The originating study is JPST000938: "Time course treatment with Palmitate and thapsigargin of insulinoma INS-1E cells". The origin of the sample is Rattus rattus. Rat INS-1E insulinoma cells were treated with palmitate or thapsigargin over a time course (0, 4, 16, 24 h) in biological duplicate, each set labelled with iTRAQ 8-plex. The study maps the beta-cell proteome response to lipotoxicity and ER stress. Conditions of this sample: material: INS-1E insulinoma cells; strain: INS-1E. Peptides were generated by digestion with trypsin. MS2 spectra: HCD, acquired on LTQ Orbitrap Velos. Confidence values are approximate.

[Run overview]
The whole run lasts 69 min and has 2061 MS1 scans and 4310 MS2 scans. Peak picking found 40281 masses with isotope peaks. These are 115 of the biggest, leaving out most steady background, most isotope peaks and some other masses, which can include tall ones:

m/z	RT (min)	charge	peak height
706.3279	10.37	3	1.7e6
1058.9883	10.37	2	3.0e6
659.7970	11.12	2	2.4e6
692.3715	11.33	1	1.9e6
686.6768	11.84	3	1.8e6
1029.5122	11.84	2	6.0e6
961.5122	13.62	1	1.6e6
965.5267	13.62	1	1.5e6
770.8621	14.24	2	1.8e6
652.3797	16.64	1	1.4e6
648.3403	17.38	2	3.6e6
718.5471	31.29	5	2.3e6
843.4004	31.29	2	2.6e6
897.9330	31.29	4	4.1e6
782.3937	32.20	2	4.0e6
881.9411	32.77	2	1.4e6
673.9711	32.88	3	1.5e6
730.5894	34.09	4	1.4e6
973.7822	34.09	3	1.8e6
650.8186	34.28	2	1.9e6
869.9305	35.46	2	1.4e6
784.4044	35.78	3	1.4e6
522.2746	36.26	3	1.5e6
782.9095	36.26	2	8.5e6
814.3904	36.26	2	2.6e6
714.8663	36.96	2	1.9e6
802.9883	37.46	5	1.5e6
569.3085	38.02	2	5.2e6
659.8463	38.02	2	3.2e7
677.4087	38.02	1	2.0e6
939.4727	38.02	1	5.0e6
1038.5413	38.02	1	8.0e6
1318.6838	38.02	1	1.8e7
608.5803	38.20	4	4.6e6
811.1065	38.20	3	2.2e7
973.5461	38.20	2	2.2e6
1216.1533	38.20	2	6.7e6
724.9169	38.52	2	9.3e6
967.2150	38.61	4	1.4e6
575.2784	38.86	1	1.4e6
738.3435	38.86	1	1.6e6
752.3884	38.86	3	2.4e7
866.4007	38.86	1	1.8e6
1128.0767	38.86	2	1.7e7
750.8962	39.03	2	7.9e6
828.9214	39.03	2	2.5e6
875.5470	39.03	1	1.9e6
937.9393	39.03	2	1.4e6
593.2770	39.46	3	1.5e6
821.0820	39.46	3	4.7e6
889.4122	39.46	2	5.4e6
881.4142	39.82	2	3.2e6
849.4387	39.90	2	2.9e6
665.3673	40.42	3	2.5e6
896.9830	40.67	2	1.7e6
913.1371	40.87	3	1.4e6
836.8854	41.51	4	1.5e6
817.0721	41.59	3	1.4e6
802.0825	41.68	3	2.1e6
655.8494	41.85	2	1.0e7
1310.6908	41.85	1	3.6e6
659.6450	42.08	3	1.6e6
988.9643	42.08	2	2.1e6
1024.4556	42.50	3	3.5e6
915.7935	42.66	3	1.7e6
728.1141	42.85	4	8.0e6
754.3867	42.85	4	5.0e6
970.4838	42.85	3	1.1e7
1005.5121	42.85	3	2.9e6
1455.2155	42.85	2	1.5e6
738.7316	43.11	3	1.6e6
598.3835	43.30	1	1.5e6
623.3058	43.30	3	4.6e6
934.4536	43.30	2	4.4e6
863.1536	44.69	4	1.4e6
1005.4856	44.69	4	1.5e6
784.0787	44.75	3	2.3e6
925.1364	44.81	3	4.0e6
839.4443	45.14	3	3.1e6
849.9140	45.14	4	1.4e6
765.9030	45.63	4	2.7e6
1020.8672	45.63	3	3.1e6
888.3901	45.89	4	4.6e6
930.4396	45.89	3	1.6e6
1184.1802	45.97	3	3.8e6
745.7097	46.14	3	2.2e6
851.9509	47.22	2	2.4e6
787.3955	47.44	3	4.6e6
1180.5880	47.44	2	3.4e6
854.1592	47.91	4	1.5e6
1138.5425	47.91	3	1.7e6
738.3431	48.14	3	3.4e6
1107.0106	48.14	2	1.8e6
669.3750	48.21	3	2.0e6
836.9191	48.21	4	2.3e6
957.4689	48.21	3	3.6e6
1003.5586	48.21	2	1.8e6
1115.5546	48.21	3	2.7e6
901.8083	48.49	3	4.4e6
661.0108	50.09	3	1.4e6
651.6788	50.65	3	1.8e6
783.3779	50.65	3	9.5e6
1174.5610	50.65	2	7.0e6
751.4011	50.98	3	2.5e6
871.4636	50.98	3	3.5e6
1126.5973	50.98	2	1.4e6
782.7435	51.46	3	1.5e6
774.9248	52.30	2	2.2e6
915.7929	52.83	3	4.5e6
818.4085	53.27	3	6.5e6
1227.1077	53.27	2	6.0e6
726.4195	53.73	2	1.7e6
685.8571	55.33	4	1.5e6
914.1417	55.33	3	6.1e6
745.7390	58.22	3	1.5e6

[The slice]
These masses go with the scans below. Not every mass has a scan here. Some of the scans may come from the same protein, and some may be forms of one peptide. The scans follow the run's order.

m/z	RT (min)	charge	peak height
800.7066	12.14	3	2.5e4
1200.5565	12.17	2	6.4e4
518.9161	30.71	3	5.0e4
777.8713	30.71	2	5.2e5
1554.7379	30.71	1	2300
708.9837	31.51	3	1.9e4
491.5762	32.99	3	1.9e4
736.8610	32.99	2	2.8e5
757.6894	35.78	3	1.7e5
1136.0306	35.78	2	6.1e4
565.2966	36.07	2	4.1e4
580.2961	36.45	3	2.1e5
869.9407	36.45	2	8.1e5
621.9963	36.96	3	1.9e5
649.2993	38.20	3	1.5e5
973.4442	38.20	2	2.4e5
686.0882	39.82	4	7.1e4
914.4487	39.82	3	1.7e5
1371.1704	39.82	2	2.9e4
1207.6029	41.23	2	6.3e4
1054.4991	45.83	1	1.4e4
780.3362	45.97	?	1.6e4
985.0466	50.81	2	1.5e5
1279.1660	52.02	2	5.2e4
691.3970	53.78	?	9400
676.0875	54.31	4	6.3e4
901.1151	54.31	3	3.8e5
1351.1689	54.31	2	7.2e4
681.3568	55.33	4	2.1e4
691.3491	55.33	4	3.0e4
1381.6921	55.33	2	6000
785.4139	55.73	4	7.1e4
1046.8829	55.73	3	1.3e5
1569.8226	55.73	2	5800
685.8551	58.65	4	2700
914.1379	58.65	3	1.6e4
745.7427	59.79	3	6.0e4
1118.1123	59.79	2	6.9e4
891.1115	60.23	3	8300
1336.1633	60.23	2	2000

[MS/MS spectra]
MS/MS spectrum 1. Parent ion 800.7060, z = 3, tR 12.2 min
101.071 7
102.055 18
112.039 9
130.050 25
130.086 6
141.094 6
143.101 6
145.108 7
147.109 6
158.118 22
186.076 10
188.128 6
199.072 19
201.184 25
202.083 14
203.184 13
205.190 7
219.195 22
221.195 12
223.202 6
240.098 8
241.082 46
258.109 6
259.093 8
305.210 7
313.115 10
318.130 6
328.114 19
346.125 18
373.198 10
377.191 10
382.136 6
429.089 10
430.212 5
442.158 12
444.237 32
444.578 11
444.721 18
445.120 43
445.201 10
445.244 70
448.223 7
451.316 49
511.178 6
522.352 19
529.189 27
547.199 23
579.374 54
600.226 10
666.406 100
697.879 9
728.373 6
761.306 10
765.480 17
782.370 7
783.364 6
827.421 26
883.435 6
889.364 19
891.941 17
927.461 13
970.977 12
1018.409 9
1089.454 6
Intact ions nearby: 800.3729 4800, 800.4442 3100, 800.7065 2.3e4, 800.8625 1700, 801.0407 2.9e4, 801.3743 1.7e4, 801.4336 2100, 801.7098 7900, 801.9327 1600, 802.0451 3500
Matches:
1. [Acetyl]-SESNSAEGSDRSEEQVSGAK[iTRAQ8plex] (prob. 0.99)
Matched peaks: 101.071: Q immonium, 102.055: a(1), 130.050: b(1), 202.083: internal SN, 240.098: internal EQ-H2O, 241.082: b(2)-H2O, 258.109: internal EQ, 259.093: b(2), 305.210: intact tag, 318.130: a(3), 328.114: b(3)-H2O, 346.125: b(3), 442.158: b(4)-H2O, 451.316: y(1), 522.352: y(2), 529.189: b(5)-H2O, 547.199: b(5), 579.374: y(3), 600.226: b(6)-H2O, 666.406: y(4), 697.879: y(10) 2+, 765.480: y(5), 827.421: y(13) 2+, 883.435: y(14)-NH3 2+, 891.941: y(14) 2+, 927.461: y(15) 2+, 970.977: y(16) 2+

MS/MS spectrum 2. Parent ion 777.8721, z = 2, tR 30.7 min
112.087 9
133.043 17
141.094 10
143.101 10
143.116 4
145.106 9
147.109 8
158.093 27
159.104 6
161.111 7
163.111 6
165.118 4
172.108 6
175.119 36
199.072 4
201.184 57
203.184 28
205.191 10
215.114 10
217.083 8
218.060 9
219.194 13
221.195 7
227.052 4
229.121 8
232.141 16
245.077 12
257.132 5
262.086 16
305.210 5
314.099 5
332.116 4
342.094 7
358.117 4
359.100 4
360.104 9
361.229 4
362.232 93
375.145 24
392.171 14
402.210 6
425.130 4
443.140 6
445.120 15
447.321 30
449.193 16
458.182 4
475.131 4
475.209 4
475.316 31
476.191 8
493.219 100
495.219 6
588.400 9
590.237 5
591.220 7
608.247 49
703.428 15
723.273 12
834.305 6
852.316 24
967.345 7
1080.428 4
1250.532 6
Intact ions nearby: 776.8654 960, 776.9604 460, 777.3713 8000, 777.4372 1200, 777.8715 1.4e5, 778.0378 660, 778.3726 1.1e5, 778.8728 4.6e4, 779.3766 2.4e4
Matches:
1. [iTRAQ8plex]-GLLDEDDTC[Carbamidomethyl]GR (prob. 0.99)
Matched peaks: 112.087: R-NH3 immonium, 133.043: C(cam) immonium, 158.093: y(1)-NH3, 175.119: y(1), 199.072: internal DT-H2O, 215.114: y(2)-NH3, 217.083: internal DT, 218.060: internal C[Carbamidomethyl]G, 229.121: internal LD, 232.141: y(2), 245.077: internal DE, 262.086: internal TC[Carbamidomethyl], 305.210: intact tag, 342.094: internal DED-H2O, 360.104: internal DED, 362.232: b(1), 375.145: y(3)-NH3, 392.171: y(3), 447.321: a(2), 475.131: internal DEDD, 475.209: y(4)-H2O, 475.316: b(2), 476.191: y(4)-NH3, 493.219: y(4), 588.400: b(3), 590.237: y(5)-H2O, 591.220: y(5)-NH3, 608.247: y(5), 703.428: b(4), 723.273: y(6), 834.305: y(7)-H2O, 852.316: y(7), 967.345: y(8), 1080.428: y(9)

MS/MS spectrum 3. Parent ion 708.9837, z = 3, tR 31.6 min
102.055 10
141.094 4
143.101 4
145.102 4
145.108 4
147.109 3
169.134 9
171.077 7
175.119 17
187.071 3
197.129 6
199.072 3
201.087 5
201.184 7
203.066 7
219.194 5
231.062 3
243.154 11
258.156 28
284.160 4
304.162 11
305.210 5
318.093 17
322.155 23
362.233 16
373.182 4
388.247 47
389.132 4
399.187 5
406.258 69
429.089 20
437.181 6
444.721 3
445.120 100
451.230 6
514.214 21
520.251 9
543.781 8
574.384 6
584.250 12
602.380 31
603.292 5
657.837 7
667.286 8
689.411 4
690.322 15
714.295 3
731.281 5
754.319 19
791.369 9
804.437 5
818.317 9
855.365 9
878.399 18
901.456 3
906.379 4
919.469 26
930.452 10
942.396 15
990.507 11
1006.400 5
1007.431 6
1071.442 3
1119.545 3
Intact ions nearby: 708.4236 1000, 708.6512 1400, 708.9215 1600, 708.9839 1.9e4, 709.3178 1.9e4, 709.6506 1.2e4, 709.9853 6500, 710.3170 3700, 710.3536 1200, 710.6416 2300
Matches:
1. [iTRAQ8plex]-TPVSDDAESTSM[Oxidation]FDM[Oxidation]R (prob. 0.99)
Matched peaks: 102.055: E immonium, 175.119: y(1), 258.156: y(2)-CH4SO, 284.160: internal PVS, 305.210: intact tag, 318.093: internal SDD, 322.155: y(2), 373.182: y(3)-CH4SO, 389.132: internal SDDA, 399.187: internal PVSD, 406.258: b(1), 437.181: y(3), 514.214: internal PVSDD, 520.251: y(4)-CH4SO, 574.384: a(3), 584.250: y(4), 602.380: b(3), 667.286: y(5)-CH4SO, 689.411: b(4), 731.281: y(5), 754.319: y(6)-CH4SO, 804.437: b(5), 818.317: y(6), 855.365: y(7)-CH4SO, 901.456: b(6)-H2O, 919.469: b(6), 942.396: y(8)-CH4SO, 990.507: b(7), 1006.400: y(8), 1071.442: y(9)-CH4SO, 1119.545: b(8)

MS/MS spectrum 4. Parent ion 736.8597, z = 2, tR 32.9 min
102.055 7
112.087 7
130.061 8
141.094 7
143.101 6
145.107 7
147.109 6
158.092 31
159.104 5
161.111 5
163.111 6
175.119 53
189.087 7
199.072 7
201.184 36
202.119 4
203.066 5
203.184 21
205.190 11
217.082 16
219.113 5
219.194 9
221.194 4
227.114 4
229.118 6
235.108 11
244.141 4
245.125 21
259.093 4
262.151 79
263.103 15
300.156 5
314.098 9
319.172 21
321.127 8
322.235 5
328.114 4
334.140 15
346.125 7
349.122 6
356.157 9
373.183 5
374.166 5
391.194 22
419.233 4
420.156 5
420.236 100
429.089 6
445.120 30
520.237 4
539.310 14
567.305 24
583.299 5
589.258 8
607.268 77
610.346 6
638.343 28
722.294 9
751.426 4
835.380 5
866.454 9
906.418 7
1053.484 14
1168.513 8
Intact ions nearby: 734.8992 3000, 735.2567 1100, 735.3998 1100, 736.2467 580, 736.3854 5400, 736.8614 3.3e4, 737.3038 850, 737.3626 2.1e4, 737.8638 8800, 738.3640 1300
Matches:
1. [iTRAQ8plex]-DFALDSEESR (prob. 0.99)
Matched peaks: 102.055: E immonium, 112.087: R-NH3 immonium, 158.092: y(1)-NH3, 175.119: y(1), 189.087: internal SE-CO, 199.072: internal SE-H2O, 203.066: internal DS, 217.082: internal SE, 219.113: internal FA, 229.118: internal LD, 244.141: y(2)-H2O, 245.125: y(2)-NH3, 259.093: internal EE, 262.151: y(2), 300.156: internal ALD, 328.114: internal SEE-H2O, 346.125: internal SEE, 373.183: y(3)-H2O, 374.166: y(3)-NH3, 391.194: y(3), 420.236: b(1), 520.237: y(4), 539.310: a(2), 567.305: b(2), 589.258: y(5)-H2O, 607.268: y(5), 610.346: a(3), 638.343: b(3), 722.294: y(6), 751.426: b(4), 835.380: y(7), 866.454: b(5), 906.418: y(8), 1053.484: y(9)

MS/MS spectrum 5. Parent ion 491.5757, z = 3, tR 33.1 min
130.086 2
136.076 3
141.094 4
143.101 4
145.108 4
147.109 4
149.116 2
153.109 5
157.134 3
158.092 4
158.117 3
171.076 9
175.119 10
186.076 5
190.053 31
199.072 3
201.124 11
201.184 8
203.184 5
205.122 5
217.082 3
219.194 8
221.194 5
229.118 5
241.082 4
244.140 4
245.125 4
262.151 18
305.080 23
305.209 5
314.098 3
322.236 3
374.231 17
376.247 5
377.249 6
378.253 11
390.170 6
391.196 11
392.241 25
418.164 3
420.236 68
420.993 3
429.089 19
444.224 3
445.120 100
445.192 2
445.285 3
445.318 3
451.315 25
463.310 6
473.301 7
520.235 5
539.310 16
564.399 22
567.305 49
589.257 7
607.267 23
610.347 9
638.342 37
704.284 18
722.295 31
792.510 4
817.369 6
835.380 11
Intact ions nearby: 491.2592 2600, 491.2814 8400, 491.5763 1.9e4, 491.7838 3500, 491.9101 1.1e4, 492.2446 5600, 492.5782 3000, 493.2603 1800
The same neutral mass as scan 4, in a different charge state and at about the same time. The peaks in common include scan 4's b(3), y(1), y(2), y(3), y(4), y(5), y(6) and y(7).
Matches:
1. [iTRAQ8plex]-DFALDSEESR (prob. 0.99)
Matched peaks: 158.092: y(1)-NH3, 175.119: y(1), 199.072: internal SE-H2O, 201.124: internal LD-CO, 217.082: internal SE, 229.118: internal LD, 244.140: y(2)-H2O, 245.125: y(2)-NH3, 262.151: y(2), 305.209: intact tag, 391.196: y(3), 392.241: a(1), 420.236: b(1), 445.192: internal LDSE, 520.235: y(4), 539.310: a(2), 567.305: b(2), 589.257: y(5)-H2O, 607.267: y(5), 610.347: a(3), 638.342: b(3), 704.284: y(6)-H2O, 722.295: y(6), 817.369: y(7)-H2O, 835.380: y(7)

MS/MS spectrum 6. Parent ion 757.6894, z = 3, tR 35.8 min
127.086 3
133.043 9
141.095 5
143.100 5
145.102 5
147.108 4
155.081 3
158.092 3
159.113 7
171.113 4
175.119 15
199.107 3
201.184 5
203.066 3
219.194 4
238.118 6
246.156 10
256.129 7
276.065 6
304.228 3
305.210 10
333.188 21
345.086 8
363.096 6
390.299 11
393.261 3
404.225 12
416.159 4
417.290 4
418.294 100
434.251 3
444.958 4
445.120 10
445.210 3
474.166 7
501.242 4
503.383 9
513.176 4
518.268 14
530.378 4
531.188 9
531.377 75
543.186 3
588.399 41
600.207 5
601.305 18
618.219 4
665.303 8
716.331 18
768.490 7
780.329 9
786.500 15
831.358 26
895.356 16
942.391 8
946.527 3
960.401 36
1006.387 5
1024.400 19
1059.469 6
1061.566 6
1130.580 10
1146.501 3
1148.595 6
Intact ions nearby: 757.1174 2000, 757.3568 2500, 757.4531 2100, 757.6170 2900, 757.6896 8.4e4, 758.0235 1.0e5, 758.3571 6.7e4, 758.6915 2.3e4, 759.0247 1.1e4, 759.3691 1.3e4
Matches:
1. [iTRAQ8plex]-LIGPTC[Carbamidomethyl]DSVEDDM[Oxidation]NASAR (prob. 0.99)
Matched peaks: 127.086: internal GP-CO, 133.043: C(cam) immonium, 155.081: internal GP, 158.092: y(1)-NH3, 171.113: internal IG, 175.119: y(1), 199.107: internal PT, 203.066: internal DS, 238.118: internal GPT-H2O, 246.156: y(2), 256.129: internal GPT, 276.065: internal C[Carbamidomethyl]D, 305.210: intact tag, 333.188: y(3), 345.086: internal C[Carbamidomethyl]DS-H2O, 363.096: internal C[Carbamidomethyl]DS, 390.299: a(1), 404.225: y(4), 416.159: internal GPTC[Carbamidomethyl], 418.294: b(1), 474.166: internal PTC[Carbamidomethyl]D, 501.242: y(5)-NH3, 503.383: a(2), 518.268: y(5), 531.377: b(2), 588.399: b(3), 601.305: y(6)-CH4SO, 665.303: y(6), 716.331: y(7)-CH4SO, 768.490: b(5)-H2O, 780.329: y(7), 786.500: b(5), 831.358: y(8)-CH4SO, 895.356: y(8), 946.527: b(6), 960.401: y(9)-CH4SO, 1006.387: y(9)-H2O, 1024.400: y(9), 1059.469: y(10)-CH4SO, 1061.566: b(7), 1130.580: b(8)-H2O, 1146.501: y(11)-CH4SO, 1148.595: b(8)

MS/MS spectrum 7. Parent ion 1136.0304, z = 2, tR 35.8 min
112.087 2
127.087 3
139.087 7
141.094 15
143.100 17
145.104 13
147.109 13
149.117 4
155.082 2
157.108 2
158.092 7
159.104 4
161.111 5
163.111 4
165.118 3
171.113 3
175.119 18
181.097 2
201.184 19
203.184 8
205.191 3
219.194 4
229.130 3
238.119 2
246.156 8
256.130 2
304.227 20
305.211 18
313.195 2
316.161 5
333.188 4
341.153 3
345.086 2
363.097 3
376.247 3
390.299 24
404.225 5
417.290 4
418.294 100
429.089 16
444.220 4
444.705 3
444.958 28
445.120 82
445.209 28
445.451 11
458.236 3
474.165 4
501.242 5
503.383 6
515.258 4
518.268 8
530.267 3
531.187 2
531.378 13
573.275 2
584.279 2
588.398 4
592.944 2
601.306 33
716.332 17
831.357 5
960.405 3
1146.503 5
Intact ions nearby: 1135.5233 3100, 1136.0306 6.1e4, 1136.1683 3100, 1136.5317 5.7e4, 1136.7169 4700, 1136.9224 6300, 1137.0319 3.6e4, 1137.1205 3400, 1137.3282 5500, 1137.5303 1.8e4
Same neutral mass as scan 6, at another charge and at about the same time. Recurring here: that scan's b(1), b(2), b(3), y(1), y(2), y(3), y(4) and y(5).
Matches:
1. [iTRAQ8plex]-LIGPTC[Carbamidomethyl]DSVEDDM[Oxidation]NASAR (prob. 0.90)
Matched peaks: 112.087: R-NH3 immonium, 157.108: y(1)-H2O, 158.092: y(1)-NH3, 175.119: y(1), 229.130: y(2)-NH3, 238.119: internal GPT-H2O, 246.156: y(2), 256.130: internal GPT, 305.211: intact tag, 316.161: y(3)-NH3, 333.188: y(3), 345.086: internal C[Carbamidomethyl]DS-H2O, 363.097: internal C[Carbamidomethyl]DS, 390.299: a(1), 404.225: y(4), 418.294: b(1), 474.165: internal PTC[Carbamidomethyl]D, 501.242: y(5)-NH3, 503.383: a(2), 518.268: y(5), 531.378: b(2), 588.398: b(3), 601.306: y(6)-CH4SO, 716.332: y(7)-CH4SO, 831.357: y(8)-CH4SO, 960.405: y(9)-CH4SO, 1146.503: y(11)-CH4SO

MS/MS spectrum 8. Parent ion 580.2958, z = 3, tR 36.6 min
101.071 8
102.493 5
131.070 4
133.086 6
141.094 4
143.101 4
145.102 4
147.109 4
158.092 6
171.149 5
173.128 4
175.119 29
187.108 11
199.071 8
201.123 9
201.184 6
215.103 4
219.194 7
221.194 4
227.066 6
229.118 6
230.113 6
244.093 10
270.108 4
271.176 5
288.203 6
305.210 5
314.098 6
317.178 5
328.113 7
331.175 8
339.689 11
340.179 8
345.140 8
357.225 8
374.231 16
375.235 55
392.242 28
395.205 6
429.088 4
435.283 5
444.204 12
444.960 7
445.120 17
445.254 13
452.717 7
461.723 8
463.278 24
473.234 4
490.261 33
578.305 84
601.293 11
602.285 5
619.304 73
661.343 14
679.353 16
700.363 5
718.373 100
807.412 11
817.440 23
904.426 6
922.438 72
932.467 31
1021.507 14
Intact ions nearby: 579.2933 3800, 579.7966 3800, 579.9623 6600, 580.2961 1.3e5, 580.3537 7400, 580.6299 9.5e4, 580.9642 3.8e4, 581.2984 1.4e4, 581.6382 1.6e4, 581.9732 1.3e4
Matches:
1. [iTRAQ8plex]-SADTQDVVEDSLR (prob. 0.99)
Matched peaks: 101.071: Q immonium, 158.092: y(1)-NH3, 173.128: internal SL-CO, 175.119: y(1), 187.108: internal DV-CO, 201.123: internal SL, 215.103: internal DV, 229.118: internal VE, 230.113: internal TQ, 244.093: internal QD, 271.176: y(2)-NH3, 288.203: y(2), 305.210: intact tag, 345.140: internal DTQ, 357.225: y(3)-H2O, 375.235: y(3), 392.242: b(1), 435.283: a(2), 444.204: internal TQDV, 463.278: b(2), 473.234: y(4)-NH3, 490.261: y(4), 578.305: b(3), 601.293: y(5)-H2O, 619.304: y(5), 661.343: b(4)-H2O, 679.353: b(4), 700.363: y(6)-H2O, 718.373: y(6), 807.412: b(5), 817.440: y(7), 904.426: b(6)-H2O, 922.438: b(6), 932.467: y(8), 1021.507: b(7)

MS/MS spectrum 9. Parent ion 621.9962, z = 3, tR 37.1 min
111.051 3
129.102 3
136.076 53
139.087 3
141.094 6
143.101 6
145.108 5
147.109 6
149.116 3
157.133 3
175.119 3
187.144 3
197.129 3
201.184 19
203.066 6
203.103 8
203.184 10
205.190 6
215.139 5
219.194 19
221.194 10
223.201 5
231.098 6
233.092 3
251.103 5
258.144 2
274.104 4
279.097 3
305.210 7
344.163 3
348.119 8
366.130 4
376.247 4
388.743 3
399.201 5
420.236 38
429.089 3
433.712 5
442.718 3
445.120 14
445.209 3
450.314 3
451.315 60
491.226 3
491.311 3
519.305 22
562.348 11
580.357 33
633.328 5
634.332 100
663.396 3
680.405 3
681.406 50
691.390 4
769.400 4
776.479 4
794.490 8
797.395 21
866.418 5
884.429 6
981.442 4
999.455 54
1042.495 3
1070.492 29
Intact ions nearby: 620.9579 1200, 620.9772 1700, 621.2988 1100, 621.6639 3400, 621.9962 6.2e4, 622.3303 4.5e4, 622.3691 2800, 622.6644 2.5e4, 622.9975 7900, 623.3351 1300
Matches:
1. [iTRAQ8plex]-DVDYSDALTEK[iTRAQ8plex] (prob. 0.99)
Matched peaks: 136.076: Y immonium, 187.144: internal LT-CO, 197.129: internal LT-H2O, 203.066: internal SD, 203.103: internal TE-CO, 215.139: internal LT, 231.098: internal TE, 233.092: internal YS-H2O, 251.103: internal YS, 274.104: internal SDA, 279.097: internal DY, 305.210: intact tag, 348.119: internal DYS-H2O, 366.130: internal DYS, 388.743: y(4)-H2O 2+, 420.236: b(1), 451.315: y(1), 491.311: a(2), 519.305: b(2), 562.348: y(2)-H2O, 580.357: y(2), 634.332: b(3), 663.396: y(3)-H2O, 681.406: y(3), 769.400: a(4), 776.479: y(4)-H2O, 794.490: y(4), 797.395: b(4), 866.418: b(5)-H2O, 884.429: b(5), 981.442: b(6)-H2O, 999.455: b(6), 1042.495: a(7), 1070.492: b(7)

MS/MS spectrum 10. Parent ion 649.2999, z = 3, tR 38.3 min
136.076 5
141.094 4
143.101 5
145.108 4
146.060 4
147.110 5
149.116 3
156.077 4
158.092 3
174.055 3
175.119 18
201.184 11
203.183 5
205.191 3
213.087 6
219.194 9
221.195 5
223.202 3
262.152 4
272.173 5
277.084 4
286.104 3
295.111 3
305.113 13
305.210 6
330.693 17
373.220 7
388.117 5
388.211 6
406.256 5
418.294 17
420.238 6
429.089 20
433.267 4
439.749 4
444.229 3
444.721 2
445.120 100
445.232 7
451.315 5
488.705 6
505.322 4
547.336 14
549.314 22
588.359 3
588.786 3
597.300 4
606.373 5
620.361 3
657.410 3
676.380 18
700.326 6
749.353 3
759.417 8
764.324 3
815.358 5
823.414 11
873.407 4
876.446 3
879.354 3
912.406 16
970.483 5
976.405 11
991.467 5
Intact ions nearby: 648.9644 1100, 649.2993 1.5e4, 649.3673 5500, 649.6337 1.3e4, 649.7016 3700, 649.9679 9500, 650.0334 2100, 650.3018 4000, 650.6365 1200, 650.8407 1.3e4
Matches:
1. [iTRAQ8plex]-LEEM[Oxidation]FPDEM[Oxidation]DTPR (prob. 0.99)
Matched peaks: 158.092: y(1)-NH3, 175.119: y(1), 272.173: y(2), 305.210: intact tag, 373.220: y(3), 418.294: b(1), 488.705: y(8) 2+, 547.336: b(2), 676.380: b(3), 700.326: y(6)-CH4SO, 759.417: b(4)-CH4SO, 764.324: y(6), 815.358: y(7)-CH4SO, 823.414: b(4), 879.354: y(7), 912.406: y(8)-CH4SO, 970.483: b(5), 976.405: y(8)

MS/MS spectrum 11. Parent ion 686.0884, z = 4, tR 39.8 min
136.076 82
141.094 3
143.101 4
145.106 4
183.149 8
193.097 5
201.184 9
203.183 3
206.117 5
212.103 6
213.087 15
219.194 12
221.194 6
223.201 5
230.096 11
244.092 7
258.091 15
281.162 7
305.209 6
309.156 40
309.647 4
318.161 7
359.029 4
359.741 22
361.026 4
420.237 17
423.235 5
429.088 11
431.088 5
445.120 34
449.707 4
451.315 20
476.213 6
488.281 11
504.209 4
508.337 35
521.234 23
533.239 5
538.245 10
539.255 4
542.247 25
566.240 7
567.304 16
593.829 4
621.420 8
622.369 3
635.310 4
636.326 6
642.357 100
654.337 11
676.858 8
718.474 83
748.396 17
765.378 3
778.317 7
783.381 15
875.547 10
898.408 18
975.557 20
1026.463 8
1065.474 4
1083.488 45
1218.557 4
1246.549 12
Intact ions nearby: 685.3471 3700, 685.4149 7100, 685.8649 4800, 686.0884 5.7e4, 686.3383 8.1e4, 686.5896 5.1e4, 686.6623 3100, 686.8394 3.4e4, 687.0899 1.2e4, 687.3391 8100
Matches:
1. [iTRAQ8plex]-DFSEDQGYPDPPNPC[Carbamidomethyl]PLGK[iTRAQ8plex] (prob. 0.99)
Matched peaks: 136.076: Y immonium, 212.103: internal PN, 213.087: internal PD, 230.096: internal PC[Carbamidomethyl]-CO, 244.092: internal DQ, 258.091: internal PC[Carbamidomethyl], 305.209: intact tag, 309.156: internal PPN, 359.741: y(4) 2+, 420.237: b(1), 451.315: y(1), 488.281: y(6) 2+, 508.337: y(2), 521.234: internal PDPPN, 566.240: internal PPNPC[Carbamidomethyl], 567.304: b(2), 593.829: y(8) 2+, 621.420: y(3), 636.326: b(3)-H2O, 642.357: y(9) 2+, 654.337: b(3), 718.474: y(4), 748.396: y(11) 2+, 783.381: b(4), 898.408: b(5), 975.557: y(6), 1026.463: b(6), 1065.474: b(7)-H2O, 1083.488: b(7), 1218.557: a(8), 1246.549: b(8)

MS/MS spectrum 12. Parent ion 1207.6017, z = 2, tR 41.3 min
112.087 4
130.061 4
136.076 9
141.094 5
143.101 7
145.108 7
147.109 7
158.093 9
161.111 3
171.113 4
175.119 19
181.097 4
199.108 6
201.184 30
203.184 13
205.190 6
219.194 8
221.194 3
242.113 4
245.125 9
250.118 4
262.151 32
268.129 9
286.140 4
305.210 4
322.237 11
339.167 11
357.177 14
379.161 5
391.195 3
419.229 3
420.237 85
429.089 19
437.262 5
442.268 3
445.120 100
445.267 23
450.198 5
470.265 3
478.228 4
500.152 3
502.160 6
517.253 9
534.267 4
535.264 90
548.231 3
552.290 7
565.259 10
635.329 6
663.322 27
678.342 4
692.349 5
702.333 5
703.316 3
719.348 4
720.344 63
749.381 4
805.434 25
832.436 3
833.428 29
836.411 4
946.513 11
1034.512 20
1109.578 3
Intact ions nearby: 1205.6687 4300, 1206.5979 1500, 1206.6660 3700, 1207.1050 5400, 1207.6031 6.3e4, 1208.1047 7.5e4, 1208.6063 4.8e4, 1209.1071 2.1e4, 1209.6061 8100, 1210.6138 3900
Matches:
1. [iTRAQ8plex]-DDQGILYAAEPTSAISSESR (prob. 0.99)
Matched peaks: 112.087: R-NH3 immonium, 136.076: Y immonium, 158.093: y(1)-NH3, 171.113: internal GI, 175.119: y(1), 181.097: internal PT-H2O, 199.108: internal PT, 245.125: y(2)-NH3, 262.151: y(2), 268.129: internal PTS-H2O, 286.140: internal PTS, 305.210: intact tag, 357.177: internal PTSA, 391.195: y(3), 419.229: internal LYAA, 420.237: b(1), 470.265: internal PTSAI, 478.228: y(4), 517.253: b(2)-H2O, 535.264: b(2), 548.231: y(5)-NH3, 565.259: y(5), 635.329: a(3), 663.322: b(3), 678.342: y(6), 692.349: a(4), 702.333: b(4)-H2O, 703.316: b(4)-NH3, 720.344: b(4), 749.381: y(7), 805.434: a(5), 833.428: b(5), 836.411: y(8), 946.513: b(6), 1034.512: y(10), 1109.578: b(7)

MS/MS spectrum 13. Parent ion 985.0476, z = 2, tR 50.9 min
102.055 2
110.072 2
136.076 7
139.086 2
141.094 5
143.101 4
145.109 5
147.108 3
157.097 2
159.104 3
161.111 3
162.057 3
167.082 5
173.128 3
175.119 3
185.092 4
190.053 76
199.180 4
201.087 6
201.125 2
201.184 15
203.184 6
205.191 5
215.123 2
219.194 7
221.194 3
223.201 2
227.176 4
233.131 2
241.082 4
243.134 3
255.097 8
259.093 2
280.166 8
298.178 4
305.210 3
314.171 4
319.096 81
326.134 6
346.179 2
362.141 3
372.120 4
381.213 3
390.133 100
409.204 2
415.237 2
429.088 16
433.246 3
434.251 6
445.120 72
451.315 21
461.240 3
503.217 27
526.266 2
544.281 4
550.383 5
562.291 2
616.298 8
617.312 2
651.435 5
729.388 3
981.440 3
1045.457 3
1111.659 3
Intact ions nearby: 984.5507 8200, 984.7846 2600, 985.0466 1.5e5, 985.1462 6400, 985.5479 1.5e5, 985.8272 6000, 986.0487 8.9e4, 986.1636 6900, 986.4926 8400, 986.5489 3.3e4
Matches:
1. [Acetyl]-M[Oxidation]EALILEPSLYTVK[iTRAQ8plex] (prob. 0.99)
Matched peaks: 102.055: E immonium, 136.076: Y immonium, 157.097: internal PS-CO, 162.057: a(1), 167.082: internal PS-H2O, 173.128: internal SL-CO, 185.092: internal PS, 190.053: b(1), 199.180: internal LI-CO, 201.087: internal EA, 201.125: internal SL, 227.176: internal LI, 243.134: internal LE, 255.097: b(2)-CH4SO, 280.166: internal PSL-H2O, 298.178: internal PSL, 305.210: intact tag, 314.171: internal EAL, 319.096: b(2), 326.134: b(3)-CH4SO, 362.141: a(3), 372.120: b(3)-H2O, 390.133: b(3), 451.315: y(1), 461.240: internal PSLY, 503.217: b(4), 550.383: y(2), 562.291: internal PSLYT, 616.298: b(5), 617.312: b(5) isotope, 651.435: y(3), 729.388: b(6), 1111.659: y(7)

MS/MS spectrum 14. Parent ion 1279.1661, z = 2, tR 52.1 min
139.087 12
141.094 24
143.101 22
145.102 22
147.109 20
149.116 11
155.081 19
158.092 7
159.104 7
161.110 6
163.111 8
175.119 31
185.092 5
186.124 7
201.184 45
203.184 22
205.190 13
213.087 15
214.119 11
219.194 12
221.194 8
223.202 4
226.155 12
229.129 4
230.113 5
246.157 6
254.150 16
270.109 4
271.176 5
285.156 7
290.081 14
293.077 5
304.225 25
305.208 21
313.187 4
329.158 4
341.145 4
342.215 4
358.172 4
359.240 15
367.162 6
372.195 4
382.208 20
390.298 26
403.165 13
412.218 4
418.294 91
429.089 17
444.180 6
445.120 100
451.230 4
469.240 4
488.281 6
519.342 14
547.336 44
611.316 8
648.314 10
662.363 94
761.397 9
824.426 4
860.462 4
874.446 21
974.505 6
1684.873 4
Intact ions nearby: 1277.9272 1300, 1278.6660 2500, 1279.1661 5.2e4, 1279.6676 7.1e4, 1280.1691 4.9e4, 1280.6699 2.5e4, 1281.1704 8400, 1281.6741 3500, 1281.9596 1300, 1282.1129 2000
Matches:
1. [iTRAQ8plex]-LEDPDPGVQSAAVNVIC[Carbamidomethyl]ELAR (prob. 0.99)
Matched peaks: 158.092: y(1)-NH3, 175.119: y(1), 229.129: y(2)-NH3, 230.113: internal SAA, 246.157: y(2), 254.150: internal PGV, 270.109: internal DPG, 285.156: internal GVQ, 305.208: intact tag, 313.187: internal VNV, 342.215: y(3)-NH3, 358.172: internal QSAA, 359.240: y(3), 367.162: internal PDPG, 382.208: internal PGVQ, 390.298: a(1), 403.165: internal IC[Carbamidomethyl]E, 418.294: b(1), 469.240: internal PGVQS, 488.281: y(4), 519.342: a(2), 547.336: b(2), 648.314: y(5), 662.363: b(3), 761.397: y(6), 860.462: y(7), 874.446: b(5), 974.505: y(8)

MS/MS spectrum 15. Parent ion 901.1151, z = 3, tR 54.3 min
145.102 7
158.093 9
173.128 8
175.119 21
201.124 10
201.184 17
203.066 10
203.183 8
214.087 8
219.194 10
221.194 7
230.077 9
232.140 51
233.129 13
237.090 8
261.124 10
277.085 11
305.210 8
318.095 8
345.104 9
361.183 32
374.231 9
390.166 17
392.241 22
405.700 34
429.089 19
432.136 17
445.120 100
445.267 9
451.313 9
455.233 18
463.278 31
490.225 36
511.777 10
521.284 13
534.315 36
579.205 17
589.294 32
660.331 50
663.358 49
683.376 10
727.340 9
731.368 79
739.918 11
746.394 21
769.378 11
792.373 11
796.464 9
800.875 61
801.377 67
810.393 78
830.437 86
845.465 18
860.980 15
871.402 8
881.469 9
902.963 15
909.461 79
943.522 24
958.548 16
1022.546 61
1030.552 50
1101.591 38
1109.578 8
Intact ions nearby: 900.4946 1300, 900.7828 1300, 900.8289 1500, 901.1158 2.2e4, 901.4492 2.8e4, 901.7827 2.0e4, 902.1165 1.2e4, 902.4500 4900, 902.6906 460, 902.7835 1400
Matches:
1. [iTRAQ8plex]-SAAEM[Oxidation]VLSDDNFASIVAAVEEGR (prob. 0.99)
Matched peaks: 158.093: y(1)-NH3, 173.128: internal LS-CO, 175.119: y(1), 201.124: internal LS, 203.066: internal SD, 230.077: internal DN, 232.140: y(2), 277.085: internal EM[Oxidation], 305.210: intact tag, 318.095: internal SDD, 345.104: internal DDN, 361.183: y(3), 392.241: b(1), 432.136: internal SDDN, 445.267: b(2)-H2O, 463.278: b(2), 490.225: y(4), 534.315: b(3), 589.294: y(5), 660.331: y(6), 663.358: b(4), 731.368: y(7), 746.394: b(5)-CH4SO, 810.393: b(5), 830.437: y(8), 845.465: b(6)-CH4SO, 881.469: a(6), 909.461: b(6), 943.522: y(9), 958.548: b(7)-CH4SO, 1022.546: b(7), 1030.552: y(10), 1101.591: y(11), 1109.578: b(8)

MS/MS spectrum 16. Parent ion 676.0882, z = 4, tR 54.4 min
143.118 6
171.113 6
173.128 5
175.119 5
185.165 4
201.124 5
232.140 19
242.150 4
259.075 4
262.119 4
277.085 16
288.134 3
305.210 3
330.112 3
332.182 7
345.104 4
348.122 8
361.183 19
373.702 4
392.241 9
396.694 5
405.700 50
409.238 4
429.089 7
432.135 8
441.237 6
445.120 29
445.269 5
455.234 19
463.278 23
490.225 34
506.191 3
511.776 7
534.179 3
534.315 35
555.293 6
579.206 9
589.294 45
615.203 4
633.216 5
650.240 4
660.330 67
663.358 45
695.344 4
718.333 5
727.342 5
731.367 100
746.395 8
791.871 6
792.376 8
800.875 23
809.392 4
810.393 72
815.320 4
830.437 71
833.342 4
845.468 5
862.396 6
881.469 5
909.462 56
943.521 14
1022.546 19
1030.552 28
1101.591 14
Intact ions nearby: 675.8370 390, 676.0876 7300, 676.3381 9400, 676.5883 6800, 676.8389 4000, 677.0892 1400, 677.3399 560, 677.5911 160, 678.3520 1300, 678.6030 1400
The same neutral mass as scan 15, in a different charge state and at about the same time. The peaks in common include that scan's y(4), y(5), y(6), y(7), y(8), y(9), y(10) and y(11).
Matches:
1. [iTRAQ8plex]-SAAEM[Oxidation]VLSDDNFASIVAAVEEGR (prob. 0.99)
Matched peaks: 143.118: internal VA-CO, 171.113: internal VA, 173.128: internal LS-CO, 175.119: y(1), 201.124: internal LS, 232.140: y(2), 242.150: internal VAA, 259.075: internal EM[Oxidation]-H2O, 262.119: internal NF, 277.085: internal EM[Oxidation], 305.210: intact tag, 330.112: internal AEM[Oxidation]-H2O, 345.104: internal DDN, 348.122: internal AEM[Oxidation], 361.183: y(3), 392.241: b(1), 432.135: internal SDDN, 445.269: b(2)-H2O, 463.278: b(2), 490.225: y(4), 534.315: b(3), 589.294: y(5), 660.330: y(6), 663.358: b(4), 731.367: y(7), 746.395: b(5)-CH4SO, 810.393: b(5), 830.437: y(8), 845.468: b(6)-CH4SO, 881.469: a(6), 909.462: b(6), 943.521: y(9), 1022.546: b(7), 1030.552: y(10), 1101.591: y(11)

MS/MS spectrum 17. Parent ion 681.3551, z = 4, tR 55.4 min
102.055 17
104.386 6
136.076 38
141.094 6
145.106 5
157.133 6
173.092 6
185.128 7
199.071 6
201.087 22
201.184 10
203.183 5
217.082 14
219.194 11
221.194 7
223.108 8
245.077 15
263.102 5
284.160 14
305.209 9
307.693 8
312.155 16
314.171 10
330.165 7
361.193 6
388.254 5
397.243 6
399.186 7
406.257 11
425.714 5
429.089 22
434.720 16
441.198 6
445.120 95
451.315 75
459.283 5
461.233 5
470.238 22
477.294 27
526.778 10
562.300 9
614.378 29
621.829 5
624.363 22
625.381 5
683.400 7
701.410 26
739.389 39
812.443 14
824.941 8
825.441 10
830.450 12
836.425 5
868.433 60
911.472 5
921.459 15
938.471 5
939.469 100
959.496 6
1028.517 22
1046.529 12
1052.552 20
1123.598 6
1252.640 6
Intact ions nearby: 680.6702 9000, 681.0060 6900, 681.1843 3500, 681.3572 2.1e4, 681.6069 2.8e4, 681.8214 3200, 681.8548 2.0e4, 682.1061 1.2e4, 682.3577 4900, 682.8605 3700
Matches: not identified

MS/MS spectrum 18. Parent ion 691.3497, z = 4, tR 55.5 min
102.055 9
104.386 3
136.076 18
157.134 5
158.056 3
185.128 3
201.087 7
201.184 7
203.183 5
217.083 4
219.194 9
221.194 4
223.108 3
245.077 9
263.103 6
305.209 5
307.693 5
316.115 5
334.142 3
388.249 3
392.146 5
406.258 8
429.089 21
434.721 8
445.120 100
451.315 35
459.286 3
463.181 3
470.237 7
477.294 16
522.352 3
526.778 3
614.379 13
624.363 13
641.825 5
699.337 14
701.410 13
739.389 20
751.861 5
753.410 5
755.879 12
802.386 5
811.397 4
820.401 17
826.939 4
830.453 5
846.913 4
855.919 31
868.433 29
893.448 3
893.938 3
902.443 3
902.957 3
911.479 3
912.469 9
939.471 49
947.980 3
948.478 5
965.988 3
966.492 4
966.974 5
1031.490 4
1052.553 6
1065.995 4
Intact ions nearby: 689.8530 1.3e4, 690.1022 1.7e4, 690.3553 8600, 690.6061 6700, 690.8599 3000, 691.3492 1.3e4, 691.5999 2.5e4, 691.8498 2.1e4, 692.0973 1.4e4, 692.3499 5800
Matches:
1. [iTRAQ8plex]-TAFDEAIAELDTLSEESYK[iTRAQ8plex] + a sodium ion in place of a proton (+21.982 Da) (site open) (prob. 0.90)
Matched peaks: 102.055: E immonium, 136.076: Y immonium, 157.134: internal AI-CO, 185.128: internal AI, 201.087: internal EA, 217.083: internal DT, 245.077: internal DE, 263.103: internal FD, 305.209: intact tag, 307.693: y(2) 2+, 316.115: internal DEA, 334.142: internal AFD, 392.146: internal FDE, 406.258: b(1), 451.315: y(1), 459.286: b(2)-H2O, 463.181: internal AFDE, 477.294: b(2), 614.379: y(2), 624.363: b(3), 641.825: y(8) 2+, 699.337: y(9) 2+, 701.410: y(3), 739.389: b(4), 755.879: y(10) 2+, 811.397: y(11)-H2O 2+, 820.401: y(11) 2+, 830.453: y(4), 846.913: y(12)-H2O 2+, 855.919: y(12) 2+, 868.433: b(5), 911.479: a(6), 939.471: b(6), 947.980: y(14) 2+, 948.478: y(14) 2+ isotope, 1052.553: b(7)

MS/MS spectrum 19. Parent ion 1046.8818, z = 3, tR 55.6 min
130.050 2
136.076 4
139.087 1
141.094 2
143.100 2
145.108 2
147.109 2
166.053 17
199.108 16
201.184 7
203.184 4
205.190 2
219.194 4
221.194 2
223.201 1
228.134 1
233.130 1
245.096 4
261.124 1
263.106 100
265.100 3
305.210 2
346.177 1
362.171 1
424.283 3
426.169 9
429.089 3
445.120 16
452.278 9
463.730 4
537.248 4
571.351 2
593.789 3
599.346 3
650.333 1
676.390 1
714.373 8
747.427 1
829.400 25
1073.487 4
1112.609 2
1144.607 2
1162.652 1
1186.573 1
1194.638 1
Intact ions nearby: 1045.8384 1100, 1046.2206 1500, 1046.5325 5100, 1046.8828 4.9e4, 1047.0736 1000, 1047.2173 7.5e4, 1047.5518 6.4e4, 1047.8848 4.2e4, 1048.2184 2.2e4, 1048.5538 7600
Matches:
1. [iTRAQ8plex]-FFDDPM[Oxidation]LLELAK[iTRAQ8plex]QDVVLNYPM[Oxidation] (prob. 0.99)
Matched peaks: 136.076: Y immonium, 166.053: y(1), 199.108: y(2)-CH4SO, 228.134: internal LN, 233.130: internal M[Oxidation]L-CO, 245.096: y(2)-H2O, 261.124: internal M[Oxidation]L, 263.106: y(2), 305.210: intact tag, 362.171: y(3)-CH4SO, 424.283: a(1), 426.169: y(3), 452.278: b(1), 571.351: a(2), 599.346: b(2), 676.390: internal K[iTRAQ8plex]QD, 714.373: b(3), 747.427: internal AK[iTRAQ8plex]QD, 829.400: b(4), 1073.487: b(6), 1144.607: b(14) 2+, 1186.573: b(7)

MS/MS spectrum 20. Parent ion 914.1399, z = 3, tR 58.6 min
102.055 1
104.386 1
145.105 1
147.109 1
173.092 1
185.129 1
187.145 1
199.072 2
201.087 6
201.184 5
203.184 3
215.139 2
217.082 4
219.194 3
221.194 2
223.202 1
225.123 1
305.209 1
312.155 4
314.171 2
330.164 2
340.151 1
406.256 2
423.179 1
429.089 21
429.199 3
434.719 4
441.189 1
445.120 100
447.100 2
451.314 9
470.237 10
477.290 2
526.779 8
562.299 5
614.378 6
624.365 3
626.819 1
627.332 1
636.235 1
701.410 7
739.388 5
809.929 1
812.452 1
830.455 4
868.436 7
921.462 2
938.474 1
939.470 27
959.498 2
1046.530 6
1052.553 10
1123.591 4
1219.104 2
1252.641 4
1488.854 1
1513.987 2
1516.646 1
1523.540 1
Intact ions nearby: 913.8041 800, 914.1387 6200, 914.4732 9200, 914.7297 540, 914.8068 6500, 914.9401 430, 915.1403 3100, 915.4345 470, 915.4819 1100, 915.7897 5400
Against scan 18, this peptide measures about 21.97 Da lighter. Recurring here: scan 18's b(4), b(5), b(6), b(7), y(1), y(2), y(3) and y(4).
Matches:
1. [iTRAQ8plex]-TAFDEAIAELDTLSEESYK[iTRAQ8plex] (prob. 0.99)
Matched peaks: 102.055: E immonium, 305.209: intact tag, 312.155: internal LDT-H2O, 314.171: internal EAI, 330.164: internal LDT, 406.256: b(1), 429.199: internal DEAI, 451.314: y(1), 477.290: b(2), 614.378: y(2), 624.365: b(3), 701.410: y(3), 739.388: b(4), 812.452: y(4)-H2O, 830.455: y(4), 868.436: b(5), 921.462: b(6)-H2O, 939.470: b(6), 959.498: y(5), 1046.530: y(6), 1052.553: b(7), 1123.591: b(8), 1252.641: b(9)

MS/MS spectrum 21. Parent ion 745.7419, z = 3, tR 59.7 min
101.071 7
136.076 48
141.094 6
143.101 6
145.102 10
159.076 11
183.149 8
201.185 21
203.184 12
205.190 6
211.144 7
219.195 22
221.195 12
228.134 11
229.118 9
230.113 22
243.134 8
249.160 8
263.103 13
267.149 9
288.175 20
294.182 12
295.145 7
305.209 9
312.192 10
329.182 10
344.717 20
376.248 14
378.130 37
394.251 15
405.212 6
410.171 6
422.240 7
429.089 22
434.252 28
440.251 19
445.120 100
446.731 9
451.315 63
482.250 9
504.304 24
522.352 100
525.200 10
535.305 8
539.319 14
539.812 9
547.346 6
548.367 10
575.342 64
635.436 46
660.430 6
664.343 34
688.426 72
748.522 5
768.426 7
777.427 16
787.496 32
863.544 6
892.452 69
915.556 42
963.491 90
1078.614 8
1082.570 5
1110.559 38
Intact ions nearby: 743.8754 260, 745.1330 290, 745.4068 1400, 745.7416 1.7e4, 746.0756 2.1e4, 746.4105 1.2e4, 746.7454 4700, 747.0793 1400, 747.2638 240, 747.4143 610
Matches:
1. [iTRAQ8plex]-AQALVQYLEEPLTQVAAS (prob. 0.90)
Matched peaks: 101.071: Q immonium, 136.076: Y immonium, 159.076: y(2)-H2O, 230.113: y(3)-H2O, 294.182: internal PLT-H2O, 305.209: intact tag, 312.192: internal PLT, 329.182: y(4)-H2O, 376.248: b(1), 405.212: internal QYL, 440.251: internal PLTQ, 504.304: b(2), 539.319: internal PLTQV, 547.346: a(3), 575.342: b(3), 660.430: a(4), 688.426: b(4), 768.426: y(8)-H2O, 787.496: b(5), 915.556: b(6), 1078.614: b(7)
Probable second peptide in the scan: [iTRAQ8plex]-ETELDAFFDDLLAK[iTRAQ8plex]/3 at m/z 745.74, with 451.315: y(1), 522.352: y(2), 535.305: b(2), 635.436: y(3), 664.343: b(3), 748.522: y(4), 777.427: b(4), 863.544: y(5), 892.452: b(5), 963.491: b(6), 1110.559: b(7)

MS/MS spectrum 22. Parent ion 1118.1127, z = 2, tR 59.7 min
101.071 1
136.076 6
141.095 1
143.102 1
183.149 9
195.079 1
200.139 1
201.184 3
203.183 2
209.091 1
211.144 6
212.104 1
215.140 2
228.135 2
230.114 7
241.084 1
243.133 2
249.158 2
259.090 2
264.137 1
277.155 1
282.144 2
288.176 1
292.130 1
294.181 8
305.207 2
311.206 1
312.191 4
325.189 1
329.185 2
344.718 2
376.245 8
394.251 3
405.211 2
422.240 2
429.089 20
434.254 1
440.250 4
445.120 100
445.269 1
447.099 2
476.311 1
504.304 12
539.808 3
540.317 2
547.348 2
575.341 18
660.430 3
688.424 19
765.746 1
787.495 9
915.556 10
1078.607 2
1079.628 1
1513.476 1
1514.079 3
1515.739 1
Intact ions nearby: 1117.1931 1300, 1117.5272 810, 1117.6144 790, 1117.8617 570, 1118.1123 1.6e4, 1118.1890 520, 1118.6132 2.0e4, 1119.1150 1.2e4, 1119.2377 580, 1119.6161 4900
Same neutral mass as scan 21, in a different charge state and at about the same time. Shared peaks include scan 21's b(1), b(2), b(3), b(4), b(5), b(6) and b(7).
Matches:
1. [iTRAQ8plex]-AQALVQYLEEPLTQVAAS (prob. 0.90)
Matched peaks: 101.071: Q immonium, 136.076: Y immonium, 230.114: y(3)-H2O, 294.181: internal PLT-H2O, 305.207: intact tag, 312.191: internal PLT, 329.185: y(4)-H2O, 376.245: b(1), 405.211: internal QYL, 440.250: internal PLTQ, 476.311: a(2), 504.304: b(2), 547.348: a(3), 575.341: b(3), 660.430: a(4), 688.424: b(4), 787.495: b(5), 915.556: b(6), 1078.607: b(7), 1079.628: b(7) isotope

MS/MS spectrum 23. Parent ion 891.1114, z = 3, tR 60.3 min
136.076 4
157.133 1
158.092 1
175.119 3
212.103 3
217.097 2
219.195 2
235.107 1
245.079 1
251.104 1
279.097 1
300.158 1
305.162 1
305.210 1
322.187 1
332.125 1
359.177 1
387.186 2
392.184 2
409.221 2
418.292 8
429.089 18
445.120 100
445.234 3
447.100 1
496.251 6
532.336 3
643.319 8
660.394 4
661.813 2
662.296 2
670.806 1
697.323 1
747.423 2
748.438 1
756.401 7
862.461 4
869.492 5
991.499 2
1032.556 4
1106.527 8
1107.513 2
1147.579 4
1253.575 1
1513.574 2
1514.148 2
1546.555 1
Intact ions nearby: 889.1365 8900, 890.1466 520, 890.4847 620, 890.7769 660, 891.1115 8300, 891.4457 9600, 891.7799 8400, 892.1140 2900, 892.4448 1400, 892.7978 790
Matches:
1. [iTRAQ8plex]-LNQSDEDFSAIDYLLFSSFR (prob. 0.99)
Matched peaks: 136.076: Y immonium, 158.092: y(1)-NH3, 175.119: y(1), 300.158: internal AID, 305.162: y(2)-NH3, 305.210: intact tag, 322.187: y(2), 387.186: internal SAID, 392.184: y(3)-NH3, 409.221: y(3), 418.292: b(1), 496.251: y(4), 532.336: b(2), 643.319: y(5), 660.394: b(3), 747.423: b(4), 748.438: b(4) isotope, 756.401: y(6), 862.461: b(5), 869.492: y(7), 991.499: b(6), 1032.556: y(8), 1106.527: b(7), 1107.513: b(7) isotope, 1147.579: y(9), 1253.575: b(8)

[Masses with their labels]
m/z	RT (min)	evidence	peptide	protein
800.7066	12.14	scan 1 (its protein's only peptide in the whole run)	[Acetyl]-SESNSAEGSDRSEEQVSGAK[iTRAQ8plex]	Hacl1 (rests on one peptide)
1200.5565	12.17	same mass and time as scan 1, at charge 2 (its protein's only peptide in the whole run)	[Acetyl]-SESNSAEGSDRSEEQVSGAK[iTRAQ8plex]	Hacl1 (rests on one peptide)
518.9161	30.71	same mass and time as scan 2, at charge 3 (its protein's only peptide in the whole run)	[iTRAQ8plex]-GLLDEDDTC[Carbamidomethyl]GR	Jup (rests on one peptide)
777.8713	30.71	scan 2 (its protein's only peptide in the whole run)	[iTRAQ8plex]-GLLDEDDTC[Carbamidomethyl]GR	Jup (rests on one peptide)
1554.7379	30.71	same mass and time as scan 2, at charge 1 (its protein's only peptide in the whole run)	[iTRAQ8plex]-GLLDEDDTC[Carbamidomethyl]GR	Jup (rests on one peptide)
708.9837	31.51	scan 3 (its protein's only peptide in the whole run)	[iTRAQ8plex]-TPVSDDAESTSM[Oxidation]FDM[Oxidation]R	Limch1 (rests on one peptide)
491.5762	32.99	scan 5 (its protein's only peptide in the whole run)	[iTRAQ8plex]-DFALDSEESR	Cnot1 (rests on one peptide)
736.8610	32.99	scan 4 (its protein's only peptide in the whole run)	[iTRAQ8plex]-DFALDSEESR	Cnot1 (rests on one peptide)
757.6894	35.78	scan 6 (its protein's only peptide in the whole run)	[iTRAQ8plex]-LIGPTC[Carbamidomethyl]DSVEDDM[Oxidation]NASAR	Herc2 (rests on one peptide)
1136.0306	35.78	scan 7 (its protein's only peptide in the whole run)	[iTRAQ8plex]-LIGPTC[Carbamidomethyl]DSVEDDM[Oxidation]NASAR	Herc2 (rests on one peptide)
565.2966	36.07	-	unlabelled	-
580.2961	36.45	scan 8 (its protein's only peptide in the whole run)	[iTRAQ8plex]-SADTQDVVEDSLR	Tmx4 (rests on one peptide)
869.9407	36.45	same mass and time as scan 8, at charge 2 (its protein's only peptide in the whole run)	[iTRAQ8plex]-SADTQDVVEDSLR	Tmx4 (rests on one peptide)
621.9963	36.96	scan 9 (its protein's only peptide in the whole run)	[iTRAQ8plex]-DVDYSDALTEK[iTRAQ8plex]	Smarca2 (rests on one peptide)
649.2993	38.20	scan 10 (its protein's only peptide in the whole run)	[iTRAQ8plex]-LEEM[Oxidation]FPDEM[Oxidation]DTPR	Tsr1 (rests on one peptide)
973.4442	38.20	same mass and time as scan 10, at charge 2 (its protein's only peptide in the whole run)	[iTRAQ8plex]-LEEM[Oxidation]FPDEM[Oxidation]DTPR	Tsr1 (rests on one peptide)
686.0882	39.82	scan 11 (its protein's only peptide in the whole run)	[iTRAQ8plex]-DFSEDQGYPDPPNPC[Carbamidomethyl]PLGK[iTRAQ8plex]	Scg5 (rests on one peptide)
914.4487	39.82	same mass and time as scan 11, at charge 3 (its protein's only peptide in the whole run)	[iTRAQ8plex]-DFSEDQGYPDPPNPC[Carbamidomethyl]PLGK[iTRAQ8plex]	Scg5 (rests on one peptide)
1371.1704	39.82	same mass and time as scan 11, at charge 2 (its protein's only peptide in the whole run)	[iTRAQ8plex]-DFSEDQGYPDPPNPC[Carbamidomethyl]PLGK[iTRAQ8plex]	Scg5 (rests on one peptide)
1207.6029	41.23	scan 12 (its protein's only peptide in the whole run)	[iTRAQ8plex]-DDQGILYAAEPTSAISSESR	Vrk3 (rests on one peptide)
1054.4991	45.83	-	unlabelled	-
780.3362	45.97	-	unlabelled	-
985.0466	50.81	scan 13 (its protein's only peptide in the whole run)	[Acetyl]-M[Oxidation]EALILEPSLYTVK[iTRAQ8plex]	Copz1 (rests on one peptide)
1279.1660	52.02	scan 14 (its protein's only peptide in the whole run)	[iTRAQ8plex]-LEDPDPGVQSAAVNVIC[Carbamidomethyl]ELAR	Ap3d1 (rests on one peptide)
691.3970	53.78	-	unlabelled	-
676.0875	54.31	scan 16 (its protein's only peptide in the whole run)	[iTRAQ8plex]-SAAEM[Oxidation]VLSDDNFASIVAAVEEGR	Atp2a3 (rests on one peptide)
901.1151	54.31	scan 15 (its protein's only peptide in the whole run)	[iTRAQ8plex]-SAAEM[Oxidation]VLSDDNFASIVAAVEEGR	Atp2a3 (rests on one peptide)
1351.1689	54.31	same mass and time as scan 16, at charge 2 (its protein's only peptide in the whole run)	[iTRAQ8plex]-SAAEM[Oxidation]VLSDDNFASIVAAVEEGR	Atp2a3 (rests on one peptide)
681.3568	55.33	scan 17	unlabelled	-
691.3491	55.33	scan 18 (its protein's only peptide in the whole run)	[iTRAQ8plex]-TAFDEAIAELDTLSEESYK[iTRAQ8plex] with a sodium ion in place of a proton (+21.982 Da); the site is not settled	Ywhaz (rests on one peptide)
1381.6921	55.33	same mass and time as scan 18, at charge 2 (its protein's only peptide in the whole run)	[iTRAQ8plex]-TAFDEAIAELDTLSEESYK[iTRAQ8plex] with a sodium ion in place of a proton (+21.982 Da); the site is not settled	Ywhaz (rests on one peptide)
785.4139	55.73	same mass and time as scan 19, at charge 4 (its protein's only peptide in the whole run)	[iTRAQ8plex]-FFDDPM[Oxidation]LLELAK[iTRAQ8plex]QDVVLNYPM[Oxidation]	Eftud2 (rests on one peptide)
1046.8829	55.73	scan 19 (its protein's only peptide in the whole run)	[iTRAQ8plex]-FFDDPM[Oxidation]LLELAK[iTRAQ8plex]QDVVLNYPM[Oxidation]	Eftud2 (rests on one peptide)
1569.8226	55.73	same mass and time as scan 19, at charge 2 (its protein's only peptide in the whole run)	[iTRAQ8plex]-FFDDPM[Oxidation]LLELAK[iTRAQ8plex]QDVVLNYPM[Oxidation]	Eftud2 (rests on one peptide)
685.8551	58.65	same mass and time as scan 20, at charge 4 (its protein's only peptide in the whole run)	[iTRAQ8plex]-TAFDEAIAELDTLSEESYK[iTRAQ8plex]	Ywhaz (rests on one peptide)
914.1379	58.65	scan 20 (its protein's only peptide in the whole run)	[iTRAQ8plex]-TAFDEAIAELDTLSEESYK[iTRAQ8plex]	Ywhaz (rests on one peptide)
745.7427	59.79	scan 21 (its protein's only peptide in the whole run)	[iTRAQ8plex]-AQALVQYLEEPLTQVAAS	Lamtor2 (rests on one peptide)
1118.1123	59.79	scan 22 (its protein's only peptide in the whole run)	[iTRAQ8plex]-AQALVQYLEEPLTQVAAS	Lamtor2 (rests on one peptide)
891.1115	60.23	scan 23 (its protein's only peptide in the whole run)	[iTRAQ8plex]-LNQSDEDFSAIDYLLFSSFR	Pacc1 (rests on one peptide)
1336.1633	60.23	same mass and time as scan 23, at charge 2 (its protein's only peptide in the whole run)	[iTRAQ8plex]-LNQSDEDFSAIDYLLFSSFR	Pacc1 (rests on one peptide)